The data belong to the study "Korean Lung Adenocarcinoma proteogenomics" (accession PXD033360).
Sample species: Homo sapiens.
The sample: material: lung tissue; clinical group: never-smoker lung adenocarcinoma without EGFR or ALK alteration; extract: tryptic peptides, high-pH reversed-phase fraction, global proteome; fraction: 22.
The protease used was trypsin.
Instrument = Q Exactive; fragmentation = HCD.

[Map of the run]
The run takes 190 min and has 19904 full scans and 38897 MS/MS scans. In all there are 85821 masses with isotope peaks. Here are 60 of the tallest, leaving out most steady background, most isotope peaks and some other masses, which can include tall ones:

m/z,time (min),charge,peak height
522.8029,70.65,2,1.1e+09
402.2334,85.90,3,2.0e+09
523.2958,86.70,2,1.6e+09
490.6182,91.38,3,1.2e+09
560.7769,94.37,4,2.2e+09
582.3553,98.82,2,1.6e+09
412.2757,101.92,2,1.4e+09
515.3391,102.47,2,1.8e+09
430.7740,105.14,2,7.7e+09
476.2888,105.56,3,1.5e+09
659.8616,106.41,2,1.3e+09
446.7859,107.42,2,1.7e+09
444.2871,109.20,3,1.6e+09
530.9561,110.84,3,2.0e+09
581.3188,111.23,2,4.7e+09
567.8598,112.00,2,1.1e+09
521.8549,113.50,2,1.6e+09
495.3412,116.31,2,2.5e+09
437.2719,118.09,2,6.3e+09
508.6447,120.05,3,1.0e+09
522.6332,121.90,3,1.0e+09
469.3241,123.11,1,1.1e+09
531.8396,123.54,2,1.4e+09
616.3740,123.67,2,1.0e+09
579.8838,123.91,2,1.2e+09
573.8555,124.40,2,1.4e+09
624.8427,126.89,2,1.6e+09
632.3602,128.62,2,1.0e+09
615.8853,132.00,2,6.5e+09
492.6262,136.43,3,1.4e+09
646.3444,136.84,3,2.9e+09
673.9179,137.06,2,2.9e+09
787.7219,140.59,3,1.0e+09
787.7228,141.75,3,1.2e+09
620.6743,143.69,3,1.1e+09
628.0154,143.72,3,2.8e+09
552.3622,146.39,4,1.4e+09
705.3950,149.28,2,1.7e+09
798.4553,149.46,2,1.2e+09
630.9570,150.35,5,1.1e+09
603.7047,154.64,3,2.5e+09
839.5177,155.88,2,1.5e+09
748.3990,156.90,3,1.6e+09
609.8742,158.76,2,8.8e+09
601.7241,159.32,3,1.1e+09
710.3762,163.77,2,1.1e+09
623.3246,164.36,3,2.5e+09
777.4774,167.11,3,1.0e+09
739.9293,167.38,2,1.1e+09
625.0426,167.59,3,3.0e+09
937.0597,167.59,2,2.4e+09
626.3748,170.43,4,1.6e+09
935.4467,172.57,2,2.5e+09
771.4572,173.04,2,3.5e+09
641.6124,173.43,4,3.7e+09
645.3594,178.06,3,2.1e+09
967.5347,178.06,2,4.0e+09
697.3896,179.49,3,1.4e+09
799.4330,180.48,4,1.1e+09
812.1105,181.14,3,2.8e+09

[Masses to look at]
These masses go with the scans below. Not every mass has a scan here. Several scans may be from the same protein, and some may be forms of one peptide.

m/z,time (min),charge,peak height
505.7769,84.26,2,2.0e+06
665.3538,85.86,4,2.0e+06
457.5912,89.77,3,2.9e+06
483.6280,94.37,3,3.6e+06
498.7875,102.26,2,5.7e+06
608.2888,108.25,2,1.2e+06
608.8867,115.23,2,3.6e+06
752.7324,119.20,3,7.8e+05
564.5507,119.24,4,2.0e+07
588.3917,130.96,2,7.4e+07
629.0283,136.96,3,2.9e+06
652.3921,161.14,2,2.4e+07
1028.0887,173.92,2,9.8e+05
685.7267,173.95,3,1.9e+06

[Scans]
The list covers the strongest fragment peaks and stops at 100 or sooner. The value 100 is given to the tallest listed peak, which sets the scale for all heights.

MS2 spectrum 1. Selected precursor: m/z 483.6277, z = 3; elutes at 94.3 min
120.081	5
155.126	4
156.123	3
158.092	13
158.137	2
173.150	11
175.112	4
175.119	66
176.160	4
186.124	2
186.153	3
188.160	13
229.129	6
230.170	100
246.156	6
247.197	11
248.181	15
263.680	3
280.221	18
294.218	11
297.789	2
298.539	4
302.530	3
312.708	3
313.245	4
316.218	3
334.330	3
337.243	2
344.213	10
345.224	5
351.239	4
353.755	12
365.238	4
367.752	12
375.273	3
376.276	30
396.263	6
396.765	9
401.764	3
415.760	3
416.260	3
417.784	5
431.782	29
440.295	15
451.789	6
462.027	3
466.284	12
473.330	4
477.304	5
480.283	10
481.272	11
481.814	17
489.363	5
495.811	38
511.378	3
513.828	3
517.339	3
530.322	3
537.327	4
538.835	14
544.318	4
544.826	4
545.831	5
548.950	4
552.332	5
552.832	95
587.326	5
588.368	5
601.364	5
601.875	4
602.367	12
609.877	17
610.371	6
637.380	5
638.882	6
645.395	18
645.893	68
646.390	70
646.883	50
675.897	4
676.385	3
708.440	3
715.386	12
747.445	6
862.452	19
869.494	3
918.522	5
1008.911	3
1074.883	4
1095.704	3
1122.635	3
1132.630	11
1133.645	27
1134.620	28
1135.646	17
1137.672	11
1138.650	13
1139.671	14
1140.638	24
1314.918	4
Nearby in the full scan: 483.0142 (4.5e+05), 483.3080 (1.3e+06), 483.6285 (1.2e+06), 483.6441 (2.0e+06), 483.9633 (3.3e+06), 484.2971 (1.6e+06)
Annotation: immonium F 120.08 | y1-NH3 158.09 | y1 175.12 | y2-NH3 229.13 | cleaved tag 230.17 | y2 246.16 | b1++ 294.22 | y3 345.22 | b2++ 367.75 | b3++ 396.26 | b4++ 431.78 | b5++ 495.81 | b6-NH3++ 544.32 | b6++ 552.83 | y5 587.33 | b7++ 602.37 | y7 715.39 | y8 862.45
Peptide call: (tmt)-K(tmt)FGAQNVAR [0.99]
Protein: Telomeric repeat-binding factor 2-interacting protein 1 (TERF2IP, Q9NYB0)

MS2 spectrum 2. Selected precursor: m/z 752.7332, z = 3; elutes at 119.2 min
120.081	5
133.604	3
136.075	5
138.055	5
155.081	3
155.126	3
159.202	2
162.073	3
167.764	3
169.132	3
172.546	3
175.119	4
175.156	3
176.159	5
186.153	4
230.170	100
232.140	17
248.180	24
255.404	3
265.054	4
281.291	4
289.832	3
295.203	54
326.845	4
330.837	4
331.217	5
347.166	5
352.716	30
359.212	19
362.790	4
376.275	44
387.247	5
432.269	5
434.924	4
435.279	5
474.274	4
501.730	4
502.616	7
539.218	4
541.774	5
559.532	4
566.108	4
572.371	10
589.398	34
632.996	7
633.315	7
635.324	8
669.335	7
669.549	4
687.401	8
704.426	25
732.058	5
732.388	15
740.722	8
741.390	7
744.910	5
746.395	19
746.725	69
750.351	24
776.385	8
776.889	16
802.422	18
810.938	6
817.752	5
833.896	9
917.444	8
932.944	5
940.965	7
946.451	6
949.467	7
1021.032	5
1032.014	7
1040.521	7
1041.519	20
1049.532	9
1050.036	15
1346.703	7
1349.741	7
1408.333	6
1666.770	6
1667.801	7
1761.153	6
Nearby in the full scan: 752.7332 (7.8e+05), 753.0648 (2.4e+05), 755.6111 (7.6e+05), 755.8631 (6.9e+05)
Annotation: immonium F 120.08 | cleaved tag 230.17 | y3++ 295.20 | a1 331.22 | y4++ 352.72 | b1 359.21 | y1 376.28 | internal FVQV 474.27 | y3-NH3 572.37 | y3 589.40 | y14+++ 633.00 | b3 635.32 | b9++ 669.34 | y4-NH3 687.40 | y4 704.43 | y11-NH3++ 744.91 | precursor-H2O+++ 746.40 | precursor-NH3+++ 746.73 | b4 750.35 | b11++ 776.39 | b11++ iso1 776.89 | y5-NH3 802.42 | y12++ 810.94 | b12++ 833.90 | b6-NH3 946.45 | y10 1349.74
Peptide call: (tmt)-EFEDRGFVQVDDGRK(tmt) as its M+1 isotope [0.99]
Protein: Arginine--tRNA ligase, cytoplasmic (RARS1, P54136)

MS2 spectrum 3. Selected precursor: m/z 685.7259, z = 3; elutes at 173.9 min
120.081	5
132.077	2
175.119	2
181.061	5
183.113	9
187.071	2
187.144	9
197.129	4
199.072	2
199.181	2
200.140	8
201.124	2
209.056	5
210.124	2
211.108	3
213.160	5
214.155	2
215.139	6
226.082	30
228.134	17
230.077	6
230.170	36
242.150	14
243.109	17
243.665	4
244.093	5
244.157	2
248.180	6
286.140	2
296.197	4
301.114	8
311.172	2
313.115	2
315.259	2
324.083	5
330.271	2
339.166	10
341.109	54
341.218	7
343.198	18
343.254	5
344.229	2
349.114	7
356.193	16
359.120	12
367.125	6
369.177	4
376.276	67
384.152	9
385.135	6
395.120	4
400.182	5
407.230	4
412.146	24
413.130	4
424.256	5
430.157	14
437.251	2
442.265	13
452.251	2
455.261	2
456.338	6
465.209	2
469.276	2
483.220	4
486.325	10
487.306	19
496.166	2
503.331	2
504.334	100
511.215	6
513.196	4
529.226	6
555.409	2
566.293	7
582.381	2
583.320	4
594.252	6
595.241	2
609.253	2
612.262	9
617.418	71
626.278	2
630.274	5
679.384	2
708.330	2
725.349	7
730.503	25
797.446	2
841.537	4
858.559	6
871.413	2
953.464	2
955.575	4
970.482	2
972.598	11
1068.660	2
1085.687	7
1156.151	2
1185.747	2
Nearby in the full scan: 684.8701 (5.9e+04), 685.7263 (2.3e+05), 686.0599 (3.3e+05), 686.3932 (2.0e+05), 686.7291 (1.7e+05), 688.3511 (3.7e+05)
Annotation: internal VT-H2O 183.11 | internal DA 187.07 | internal TI-CO 187.14 | internal TI-H2O 197.13 | internal QV-CO 200.14 | internal VT 201.12 | internal VL 213.16 | internal IQ-CO 214.16 | internal TI 215.14 | b2-H2O 226.08 | internal QV 228.13 | internal ND 230.08 | cleaved tag 230.17 | internal IQ 242.15 | internal NQ 243.11 | b2 244.09 | y2-NH3++ 244.16 | internal DAV 286.14 | internal NDA 301.11 | b3-H2O 341.11 | internal IQV 341.22 | internal TIQ 343.20 | internal LNQ 356.19 | b3 359.12 | y1 376.28 | internal NDAV 400.18 | b4-H2O 412.15 | b4-NH3 413.13 | b4 430.16 | internal VTIQ 442.27 | internal QVLN 455.26 | internal LNQL 469.28 | y2-H2O 486.33 | y2-NH3 487.31 | y2 504.33 | b5-H2O 511.22 | b5 529.23 | b6-H2O 612.26 | y3 617.42 | b6 630.27 | b7-H2O 725.35 | y4 730.50 | y5-NH3 841.54 | y5 858.56 | b8 871.41 | b9-NH3 953.46 | y6-NH3 955.58 | b9 970.48 | y6 972.60 | y7-NH3 1068.66 | y7 1085.69
Peptide call: ENDAVTIQVLNQLIQK(tmt) [0.99]
Protein: Vacuolar protein sorting-associated protein 35 (VPS35, Q96QK1)

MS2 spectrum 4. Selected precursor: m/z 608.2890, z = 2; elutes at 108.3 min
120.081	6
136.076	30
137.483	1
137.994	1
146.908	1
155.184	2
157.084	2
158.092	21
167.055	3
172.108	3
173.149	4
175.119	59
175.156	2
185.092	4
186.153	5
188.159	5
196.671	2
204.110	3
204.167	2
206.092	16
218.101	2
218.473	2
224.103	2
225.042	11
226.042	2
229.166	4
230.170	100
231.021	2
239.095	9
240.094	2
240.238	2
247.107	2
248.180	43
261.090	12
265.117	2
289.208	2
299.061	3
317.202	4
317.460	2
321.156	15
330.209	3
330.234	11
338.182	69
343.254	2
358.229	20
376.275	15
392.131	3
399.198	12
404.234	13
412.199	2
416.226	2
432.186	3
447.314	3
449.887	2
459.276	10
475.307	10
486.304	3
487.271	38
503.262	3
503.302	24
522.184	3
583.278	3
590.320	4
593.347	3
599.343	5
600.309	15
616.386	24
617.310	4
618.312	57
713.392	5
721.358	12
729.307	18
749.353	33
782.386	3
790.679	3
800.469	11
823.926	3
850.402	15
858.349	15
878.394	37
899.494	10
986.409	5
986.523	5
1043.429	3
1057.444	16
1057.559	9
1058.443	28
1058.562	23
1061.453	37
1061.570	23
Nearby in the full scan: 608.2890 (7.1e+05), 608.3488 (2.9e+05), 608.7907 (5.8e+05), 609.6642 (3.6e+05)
Annotation: immonium Y 136.08 | y1-NH3 158.09 | y1 175.12 | cleaved tag 230.17 | internal EM 261.09 | y2-NH3 321.16 | a1 330.23 | y2 338.18 | b1 358.23 | internal EMM 392.13 | a2 459.28 | b2 487.27 | a3 590.32 | b3 618.31 | a4 721.36 | y5 729.31 | b4 749.35 | a5 850.40 | y6 858.35 | b5 878.39
Peptide call: (tmt)-QEMMEYR [0.98]
Protein: Desmin (DES, P17661)
Likely interfering peptide: (tmt)-SSVLPSPSGR/2 at m/z 608.35, with b2 404.23 | y4 416.23 | b3 503.30 | y6 600.31 | b4 616.39 | y7 713.39 | b6 800.47 | y9 899.49

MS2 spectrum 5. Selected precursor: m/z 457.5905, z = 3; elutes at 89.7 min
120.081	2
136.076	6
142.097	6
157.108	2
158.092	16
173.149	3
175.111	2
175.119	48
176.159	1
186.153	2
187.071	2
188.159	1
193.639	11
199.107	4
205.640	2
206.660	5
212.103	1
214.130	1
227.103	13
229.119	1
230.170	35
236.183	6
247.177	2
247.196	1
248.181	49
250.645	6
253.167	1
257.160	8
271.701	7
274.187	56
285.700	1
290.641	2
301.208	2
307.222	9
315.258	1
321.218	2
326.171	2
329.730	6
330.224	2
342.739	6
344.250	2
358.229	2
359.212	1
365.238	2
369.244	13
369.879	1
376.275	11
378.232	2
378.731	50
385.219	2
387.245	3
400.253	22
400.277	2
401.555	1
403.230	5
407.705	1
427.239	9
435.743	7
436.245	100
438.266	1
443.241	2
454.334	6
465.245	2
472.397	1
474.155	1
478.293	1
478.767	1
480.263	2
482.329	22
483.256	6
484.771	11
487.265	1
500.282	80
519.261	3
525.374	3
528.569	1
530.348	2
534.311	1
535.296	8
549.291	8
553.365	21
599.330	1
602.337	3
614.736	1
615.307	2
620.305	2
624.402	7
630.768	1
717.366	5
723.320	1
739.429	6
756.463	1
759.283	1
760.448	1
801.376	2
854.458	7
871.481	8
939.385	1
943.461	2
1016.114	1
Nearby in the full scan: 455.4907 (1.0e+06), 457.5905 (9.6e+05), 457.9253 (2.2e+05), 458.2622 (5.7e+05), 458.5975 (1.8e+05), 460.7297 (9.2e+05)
Annotation: y1-H2O 157.11 | y1-NH3 158.09 | y1 175.12 | internal AD 187.07 | b1++ 193.64 | internal PE-CO 199.11 | internal PE 227.10 | internal EV 229.12 | cleaved tag 230.17 | y4++ 250.65 | y2-NH3 257.16 | y2 274.19 | b3++ 285.70 | b4++ 321.22 | internal PEV 326.17 | b5++ 378.73 | y3-H2O 385.22 | y3 403.23 | b6-H2O++ 427.24 | b6++ 436.25 | b2-NH3 482.33 | y4-NH3 483.26 | b7++ 484.77 | y4 500.28 | b8++ 549.29 | b3-NH3 553.37 | y5 615.31 | b4-NH3 624.40 | b5-NH3 739.43 | b5 756.46 | y7 801.38 | b6-NH3 854.46 | b6 871.48
Peptide call: (tmt)-RLAADDPEVR [0.99]
Protein: Ephrin-A1 (EFNA1, P20827)

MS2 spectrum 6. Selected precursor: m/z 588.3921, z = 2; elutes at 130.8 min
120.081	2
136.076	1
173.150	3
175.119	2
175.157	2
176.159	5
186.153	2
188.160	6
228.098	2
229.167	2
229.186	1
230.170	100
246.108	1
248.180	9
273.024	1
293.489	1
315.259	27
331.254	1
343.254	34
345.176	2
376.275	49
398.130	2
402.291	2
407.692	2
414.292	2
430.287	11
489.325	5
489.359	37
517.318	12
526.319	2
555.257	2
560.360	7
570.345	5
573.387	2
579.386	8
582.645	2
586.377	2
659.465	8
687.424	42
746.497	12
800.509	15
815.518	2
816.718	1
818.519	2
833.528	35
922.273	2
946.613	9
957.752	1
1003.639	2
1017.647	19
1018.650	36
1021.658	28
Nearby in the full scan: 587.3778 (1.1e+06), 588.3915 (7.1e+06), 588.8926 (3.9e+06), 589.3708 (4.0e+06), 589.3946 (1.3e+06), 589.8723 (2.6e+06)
Annotation: internal SSA-H2O 228.10 | cleaved tag 230.17 | internal SSA 246.11 | a1 315.26 | b1 343.25 | internal SSAV 345.18 | y1 376.28 | a2 402.29 | b2 430.29 | a3 489.33 | y2 489.36 | b3 517.32 | b4-H2O 570.35 | precursor-H2O++ 579.39 | y4 659.47 | b5 687.42 | y5 746.50 | b6 800.51 | y6-H2O 815.52 | y6 833.53
Peptide call: (tmt)-ISSAVLK(tmt) [0.60]
Protein: NADH dehydrogenase [ubiquinone] 1 alpha subcomplex subunit 8 (NDUFA8, P51970), if the peptide is right

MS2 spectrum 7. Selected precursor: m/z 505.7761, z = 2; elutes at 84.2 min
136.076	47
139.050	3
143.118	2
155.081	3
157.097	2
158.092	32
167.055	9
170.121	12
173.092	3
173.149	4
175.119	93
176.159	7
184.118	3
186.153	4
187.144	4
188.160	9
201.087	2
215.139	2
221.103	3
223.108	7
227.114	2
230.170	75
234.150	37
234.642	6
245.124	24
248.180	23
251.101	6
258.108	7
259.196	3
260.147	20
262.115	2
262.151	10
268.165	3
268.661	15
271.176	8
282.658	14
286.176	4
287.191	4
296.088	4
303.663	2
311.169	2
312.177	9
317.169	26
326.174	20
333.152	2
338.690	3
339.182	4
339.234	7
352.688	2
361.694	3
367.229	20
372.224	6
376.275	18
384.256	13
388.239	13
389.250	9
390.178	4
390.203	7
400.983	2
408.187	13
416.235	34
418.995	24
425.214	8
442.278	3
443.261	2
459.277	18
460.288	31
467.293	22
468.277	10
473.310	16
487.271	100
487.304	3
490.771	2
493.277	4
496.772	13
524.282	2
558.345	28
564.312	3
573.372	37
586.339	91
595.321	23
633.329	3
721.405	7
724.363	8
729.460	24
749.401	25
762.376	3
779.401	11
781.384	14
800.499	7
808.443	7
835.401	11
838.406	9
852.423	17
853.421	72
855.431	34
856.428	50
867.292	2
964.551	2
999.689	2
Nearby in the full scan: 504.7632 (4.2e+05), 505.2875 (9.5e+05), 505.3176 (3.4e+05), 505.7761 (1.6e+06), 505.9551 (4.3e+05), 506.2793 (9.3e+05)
Annotation: immonium Y 136.08 | y1-NH3 158.09 | y1 175.12 | cleaved tag 230.17 | y2-NH3 245.12 | a1 259.20 | y2 262.15 | b1 287.19 | a2 388.24 | y3-NH3 408.19 | b2 416.24 | y3 425.21 | a3 459.28 | b3 487.27 | precursor-H2O++ 496.77 | y4 524.28 | a4 558.35 | b4 586.34 | y5 595.32 | a5 721.41 | y6 724.36 | b5 749.40
Peptide call: (tmt)-GEAVYSR [0.99]
Protein: DNA repair protein complementing XP-C cells (XPC, Q01831)

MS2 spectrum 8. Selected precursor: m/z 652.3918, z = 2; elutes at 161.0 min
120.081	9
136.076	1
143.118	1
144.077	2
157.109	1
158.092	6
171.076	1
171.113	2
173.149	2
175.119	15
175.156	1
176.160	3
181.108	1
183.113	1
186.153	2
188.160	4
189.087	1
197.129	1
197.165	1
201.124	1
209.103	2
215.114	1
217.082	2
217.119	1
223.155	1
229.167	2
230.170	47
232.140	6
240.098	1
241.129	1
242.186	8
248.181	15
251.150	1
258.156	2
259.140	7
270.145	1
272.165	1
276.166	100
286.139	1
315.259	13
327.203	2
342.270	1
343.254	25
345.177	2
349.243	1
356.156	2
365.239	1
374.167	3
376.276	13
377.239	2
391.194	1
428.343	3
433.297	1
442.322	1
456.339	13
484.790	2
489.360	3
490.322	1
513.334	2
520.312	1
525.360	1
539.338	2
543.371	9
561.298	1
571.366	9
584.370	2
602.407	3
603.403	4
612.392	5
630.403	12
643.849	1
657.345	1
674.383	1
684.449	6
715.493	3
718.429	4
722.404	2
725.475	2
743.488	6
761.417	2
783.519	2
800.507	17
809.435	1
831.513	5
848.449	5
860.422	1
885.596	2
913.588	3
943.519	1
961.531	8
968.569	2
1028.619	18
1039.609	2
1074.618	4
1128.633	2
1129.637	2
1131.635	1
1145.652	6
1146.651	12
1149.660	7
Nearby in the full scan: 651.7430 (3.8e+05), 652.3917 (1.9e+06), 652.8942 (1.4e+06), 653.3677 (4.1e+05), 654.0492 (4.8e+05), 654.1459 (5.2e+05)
Annotation: internal LG-CO 143.12 | y1-H2O 157.11 | y1-NH3 158.09 | internal LG 171.11 | y1 175.12 | internal LS-H2O 183.11 | internal DT-CO 189.09 | internal LS 201.12 | internal DT 217.08 | cleaved tag 230.17 | y2-H2O 258.16 | y2-NH3 259.14 | y2 276.17 | internal GID 286.14 | a1 315.26 | b1 343.25 | internal SSLG 345.18 | y3-NH3 374.17 | y3 391.19 | a2 428.34 | b2 456.34 | b3-H2O 525.36 | b3 543.37 | y5 561.30 | a4 602.41 | b4-H2O 612.39 | b4 630.40 | y6 674.38 | a5 715.49 | b5-H2O 725.48 | b5 743.49 | y7 761.42 | b6 800.51 | y8 848.45 | a7 885.60 | b7 913.59 | y9-H2O 943.52 | y9 961.53 | b8 1028.62
Peptide call: (tmt)-LLSSLGIDTR [0.99]
Protein: Aftiphilin (AFTPH, Q6ULP2)

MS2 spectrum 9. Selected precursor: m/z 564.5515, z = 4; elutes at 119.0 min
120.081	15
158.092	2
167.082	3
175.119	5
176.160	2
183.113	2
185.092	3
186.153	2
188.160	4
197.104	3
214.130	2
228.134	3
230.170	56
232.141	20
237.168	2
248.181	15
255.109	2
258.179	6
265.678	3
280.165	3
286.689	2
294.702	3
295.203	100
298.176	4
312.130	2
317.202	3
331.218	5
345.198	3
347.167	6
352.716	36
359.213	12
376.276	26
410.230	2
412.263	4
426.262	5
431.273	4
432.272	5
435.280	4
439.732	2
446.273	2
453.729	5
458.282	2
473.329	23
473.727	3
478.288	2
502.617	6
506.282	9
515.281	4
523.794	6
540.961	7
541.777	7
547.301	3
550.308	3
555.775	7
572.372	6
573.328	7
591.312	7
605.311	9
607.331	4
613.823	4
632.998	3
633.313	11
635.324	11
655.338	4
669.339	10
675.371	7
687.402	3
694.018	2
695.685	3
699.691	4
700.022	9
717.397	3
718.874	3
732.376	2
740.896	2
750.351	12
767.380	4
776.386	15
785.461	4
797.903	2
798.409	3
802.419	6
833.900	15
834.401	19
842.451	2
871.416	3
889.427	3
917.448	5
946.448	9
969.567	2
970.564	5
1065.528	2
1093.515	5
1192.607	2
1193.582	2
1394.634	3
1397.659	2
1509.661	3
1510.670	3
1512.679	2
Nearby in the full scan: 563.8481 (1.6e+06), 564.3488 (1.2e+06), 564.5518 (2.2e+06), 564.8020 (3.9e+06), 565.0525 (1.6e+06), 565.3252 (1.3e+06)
Annotation: immonium F 120.08 | internal RG 214.13 | internal VQ 228.13 | cleaved tag 230.17 | y2-NH3++ 258.18 | y3-NH3++ 286.69 | y3++ 295.20 | a1 331.22 | y4++ 352.72 | b1 359.21 | y1 376.28 | y5++ 410.23 | b5++ 453.73 | b6-NH3++ 473.73 | a2 478.29 | y11+++ 502.62 | b2 506.28 | y7-NH3++ 515.28 | y7++ 523.79 | y12+++ 540.96 | b7++ 555.78 | y3-NH3 572.37 | y8++ 573.33 | b8++ 605.31 | a3 607.33 | y14+++ 633.00 | b3 635.32 | b9++ 669.34 | y10++ 675.37 | y4-NH3 687.40 | b10++ 718.87 | b4 750.35 | b11-H2O++ 767.38 | b11++ 776.39 | y5-NH3 802.42 | b12++ 833.90 | b12++ iso1 834.40 | b5-NH3 889.43 | b6-NH3 946.45 | b7-NH3 1093.52
Peptide call: (tmt)-EFEDRGFVQVDDGRK(tmt) [0.99]
Protein: Arginine--tRNA ligase, cytoplasmic (RARS1, P54136)

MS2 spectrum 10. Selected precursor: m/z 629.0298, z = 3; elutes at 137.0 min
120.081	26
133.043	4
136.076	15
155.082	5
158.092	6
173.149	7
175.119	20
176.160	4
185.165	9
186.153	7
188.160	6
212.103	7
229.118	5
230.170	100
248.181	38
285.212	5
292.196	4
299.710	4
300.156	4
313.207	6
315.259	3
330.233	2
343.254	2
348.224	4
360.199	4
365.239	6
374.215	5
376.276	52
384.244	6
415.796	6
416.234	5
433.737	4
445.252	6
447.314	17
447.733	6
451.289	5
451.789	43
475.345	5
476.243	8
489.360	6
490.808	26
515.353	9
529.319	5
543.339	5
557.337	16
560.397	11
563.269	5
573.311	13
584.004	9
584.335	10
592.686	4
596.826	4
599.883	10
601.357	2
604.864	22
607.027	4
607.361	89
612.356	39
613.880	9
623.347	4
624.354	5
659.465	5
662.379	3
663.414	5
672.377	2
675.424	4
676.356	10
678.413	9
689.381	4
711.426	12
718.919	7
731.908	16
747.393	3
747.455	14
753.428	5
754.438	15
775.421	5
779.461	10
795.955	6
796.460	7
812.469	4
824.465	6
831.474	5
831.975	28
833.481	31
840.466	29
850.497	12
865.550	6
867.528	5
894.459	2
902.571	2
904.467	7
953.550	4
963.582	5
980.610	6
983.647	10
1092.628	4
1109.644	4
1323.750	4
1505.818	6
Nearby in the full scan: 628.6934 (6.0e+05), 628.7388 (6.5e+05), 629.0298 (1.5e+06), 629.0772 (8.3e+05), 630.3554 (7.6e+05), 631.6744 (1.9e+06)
Annotation: immonium Y 136.08 | cleaved tag 230.17 | internal ALD 300.16 | y3++ 348.22 | y1 376.28 | b2-CH4SO 384.24 | y6++ 490.81 | y2-NH3 515.35 | y8++ 604.86 | precursor-CH4SO+++ 607.36 | b4-CH4SO 612.36 | y9++ 662.38 | b4 676.36 | y3-NH3 678.41 | b5-CH4SO 711.43 | y10++ 718.92 | y11++ 754.44 | b5 775.42 | y4-NH3 779.46 | b6-CH4SO 840.47 | y5-NH3 850.50 | y5 867.53 | b6 904.47 | b7-CH4SO 953.55 | y6-NH3 963.58 | y6 980.61 | y7-NH3 1092.63 | y7 1109.64 | y9 1323.75
Peptide call: (tmt)-M(ox)ALDVEIATYRK(tmt) as its M+1 isotope [0.99]
Protein: Desmin (DES, P17661)

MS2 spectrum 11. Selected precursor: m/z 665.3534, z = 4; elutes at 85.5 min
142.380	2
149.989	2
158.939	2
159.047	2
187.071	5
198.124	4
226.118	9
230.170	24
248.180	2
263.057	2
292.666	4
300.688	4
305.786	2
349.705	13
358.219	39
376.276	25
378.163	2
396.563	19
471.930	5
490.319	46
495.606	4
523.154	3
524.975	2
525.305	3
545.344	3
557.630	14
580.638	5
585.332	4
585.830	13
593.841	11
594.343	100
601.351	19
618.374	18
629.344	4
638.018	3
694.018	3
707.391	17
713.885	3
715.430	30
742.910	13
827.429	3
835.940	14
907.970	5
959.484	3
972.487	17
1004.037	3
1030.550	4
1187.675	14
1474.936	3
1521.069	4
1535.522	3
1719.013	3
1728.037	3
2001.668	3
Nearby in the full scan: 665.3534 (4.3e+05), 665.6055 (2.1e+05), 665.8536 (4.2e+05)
Annotation: internal AD 187.07 | internal PQ-CO 198.12 | internal PQ 226.12 | cleaved tag 230.17 | y4-NH3++ 349.71 | y4++ 358.22 | y1 376.28 | b6+++ 396.56 | b8+++ 471.93 | y2 490.32 | b9+++ 495.61 | b11+++ 557.63 | b6-H2O++ 585.33 | b6-NH3++ 585.83 | b6++ 594.34 | y3-NH3 601.35 | y3 618.37 | b8++ 707.39 | y4 715.43 | b9++ 742.91 | b11-NH3++ 827.43 | b11++ 835.94 | b13++ 907.97 | b14++ 972.49 | b6 1187.68
Peptide call: (tmt)-RK(tmt)AEEDPEAADSGEPQNK(tmt) [0.99]
Protein: Telomeric repeat-binding factor 2-interacting protein 1 (TERF2IP, Q9NYB0)

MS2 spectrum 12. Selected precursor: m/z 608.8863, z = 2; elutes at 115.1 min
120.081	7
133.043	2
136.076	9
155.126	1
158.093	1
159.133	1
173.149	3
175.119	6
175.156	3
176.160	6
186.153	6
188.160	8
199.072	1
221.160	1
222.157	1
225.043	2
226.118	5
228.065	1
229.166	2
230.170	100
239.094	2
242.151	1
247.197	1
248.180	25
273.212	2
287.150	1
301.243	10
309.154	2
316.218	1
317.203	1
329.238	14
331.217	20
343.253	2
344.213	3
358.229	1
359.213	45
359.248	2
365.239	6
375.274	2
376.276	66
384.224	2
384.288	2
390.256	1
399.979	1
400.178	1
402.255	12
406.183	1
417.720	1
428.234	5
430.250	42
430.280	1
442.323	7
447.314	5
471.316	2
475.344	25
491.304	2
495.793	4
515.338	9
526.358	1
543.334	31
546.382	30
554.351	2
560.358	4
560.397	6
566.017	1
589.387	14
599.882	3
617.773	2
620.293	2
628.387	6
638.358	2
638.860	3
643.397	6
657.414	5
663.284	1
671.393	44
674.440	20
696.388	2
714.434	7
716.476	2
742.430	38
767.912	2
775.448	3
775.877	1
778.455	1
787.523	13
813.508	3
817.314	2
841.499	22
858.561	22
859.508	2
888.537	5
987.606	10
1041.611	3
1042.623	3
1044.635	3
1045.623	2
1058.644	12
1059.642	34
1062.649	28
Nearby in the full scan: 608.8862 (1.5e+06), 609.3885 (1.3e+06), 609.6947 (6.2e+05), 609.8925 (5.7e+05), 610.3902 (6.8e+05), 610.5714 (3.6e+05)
Annotation: cleaved tag 230.17 | internal IQ 242.15 | a1 331.22 | b1 359.21 | y1-NH3 359.25 | y1 376.28 | internal AIQA 384.22 | a2 402.26 | b2 430.25 | y2 475.34 | a3 515.34 | b3 543.33 | y3 546.38 | precursor-H2O++ 599.88 | a4 643.40 | y4-NH3 657.41 | b4 671.39 | y4 674.44 | a5 714.43 | b5 742.43 | y5 787.52 | a6 813.51 | b6 841.50 | y6 858.56
Peptide call: (tmt)-EAIQAVK(tmt) [0.90]; else (tmt)-EALQAVK(tmt) [0.05]
Protein: Vacuolar protein sorting-associated protein 35 (VPS35, Q96QK1) (or a close relative)

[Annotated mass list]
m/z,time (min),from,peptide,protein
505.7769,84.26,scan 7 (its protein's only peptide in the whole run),(tmt)-GEAVYSR,XPC (rests on one peptide)
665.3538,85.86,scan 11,(tmt)-RK(tmt)AEEDPEAADSGEPQNK(tmt),TERF2IP
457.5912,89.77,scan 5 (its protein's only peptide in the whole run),(tmt)-RLAADDPEVR,EFNA1 (rests on one peptide)
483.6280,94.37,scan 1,(tmt)-K(tmt)FGAQNVAR,TERF2IP
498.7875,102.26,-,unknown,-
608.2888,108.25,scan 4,(tmt)-QEMMEYR,DES
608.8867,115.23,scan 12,(tmt)-EAIQAVK(tmt),VPS35 (or a close relative)
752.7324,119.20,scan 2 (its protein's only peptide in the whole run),(tmt)-EFEDRGFVQVDDGRK(tmt) as its M+1 isotope,RARS1 (rests on one peptide)
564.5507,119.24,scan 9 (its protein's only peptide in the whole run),(tmt)-EFEDRGFVQVDDGRK(tmt),RARS1 (rests on one peptide)
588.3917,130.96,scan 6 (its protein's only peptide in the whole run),(tmt)-ISSAVLK(tmt) (uncertain),"NDUFA8, if the peptide is right (rests on one peptide)"
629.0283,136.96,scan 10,(tmt)-M(ox)ALDVEIATYRK(tmt) as its M+1 isotope,DES
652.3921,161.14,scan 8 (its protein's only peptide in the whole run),(tmt)-LLSSLGIDTR,AFTPH (rests on one peptide)
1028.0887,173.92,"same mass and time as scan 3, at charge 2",ENDAVTIQVLNQLIQK(tmt),VPS35
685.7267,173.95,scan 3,ENDAVTIQVLNQLIQK(tmt),VPS35

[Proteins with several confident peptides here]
- Scans 1 and 11: 2 peptides of Telomeric repeat-binding factor 2-interacting protein 1 (TERF2IP, Q9NYB0). These scans cover residues 211-228 and 384-392 of its 399 residues.
- Scans 3 and 12: 2 peptides of Vacuolar protein sorting-associated protein 35 (VPS35, Q96QK1). These scans cover residues 18-24 and 734-749 of its 796 residues. 1 of the peptides could also come from a close relative.
- Scans 4 and 10: 2 peptides of Desmin (DES, P17661). These scans cover residues 319-325 and 396-407 of its 470 residues.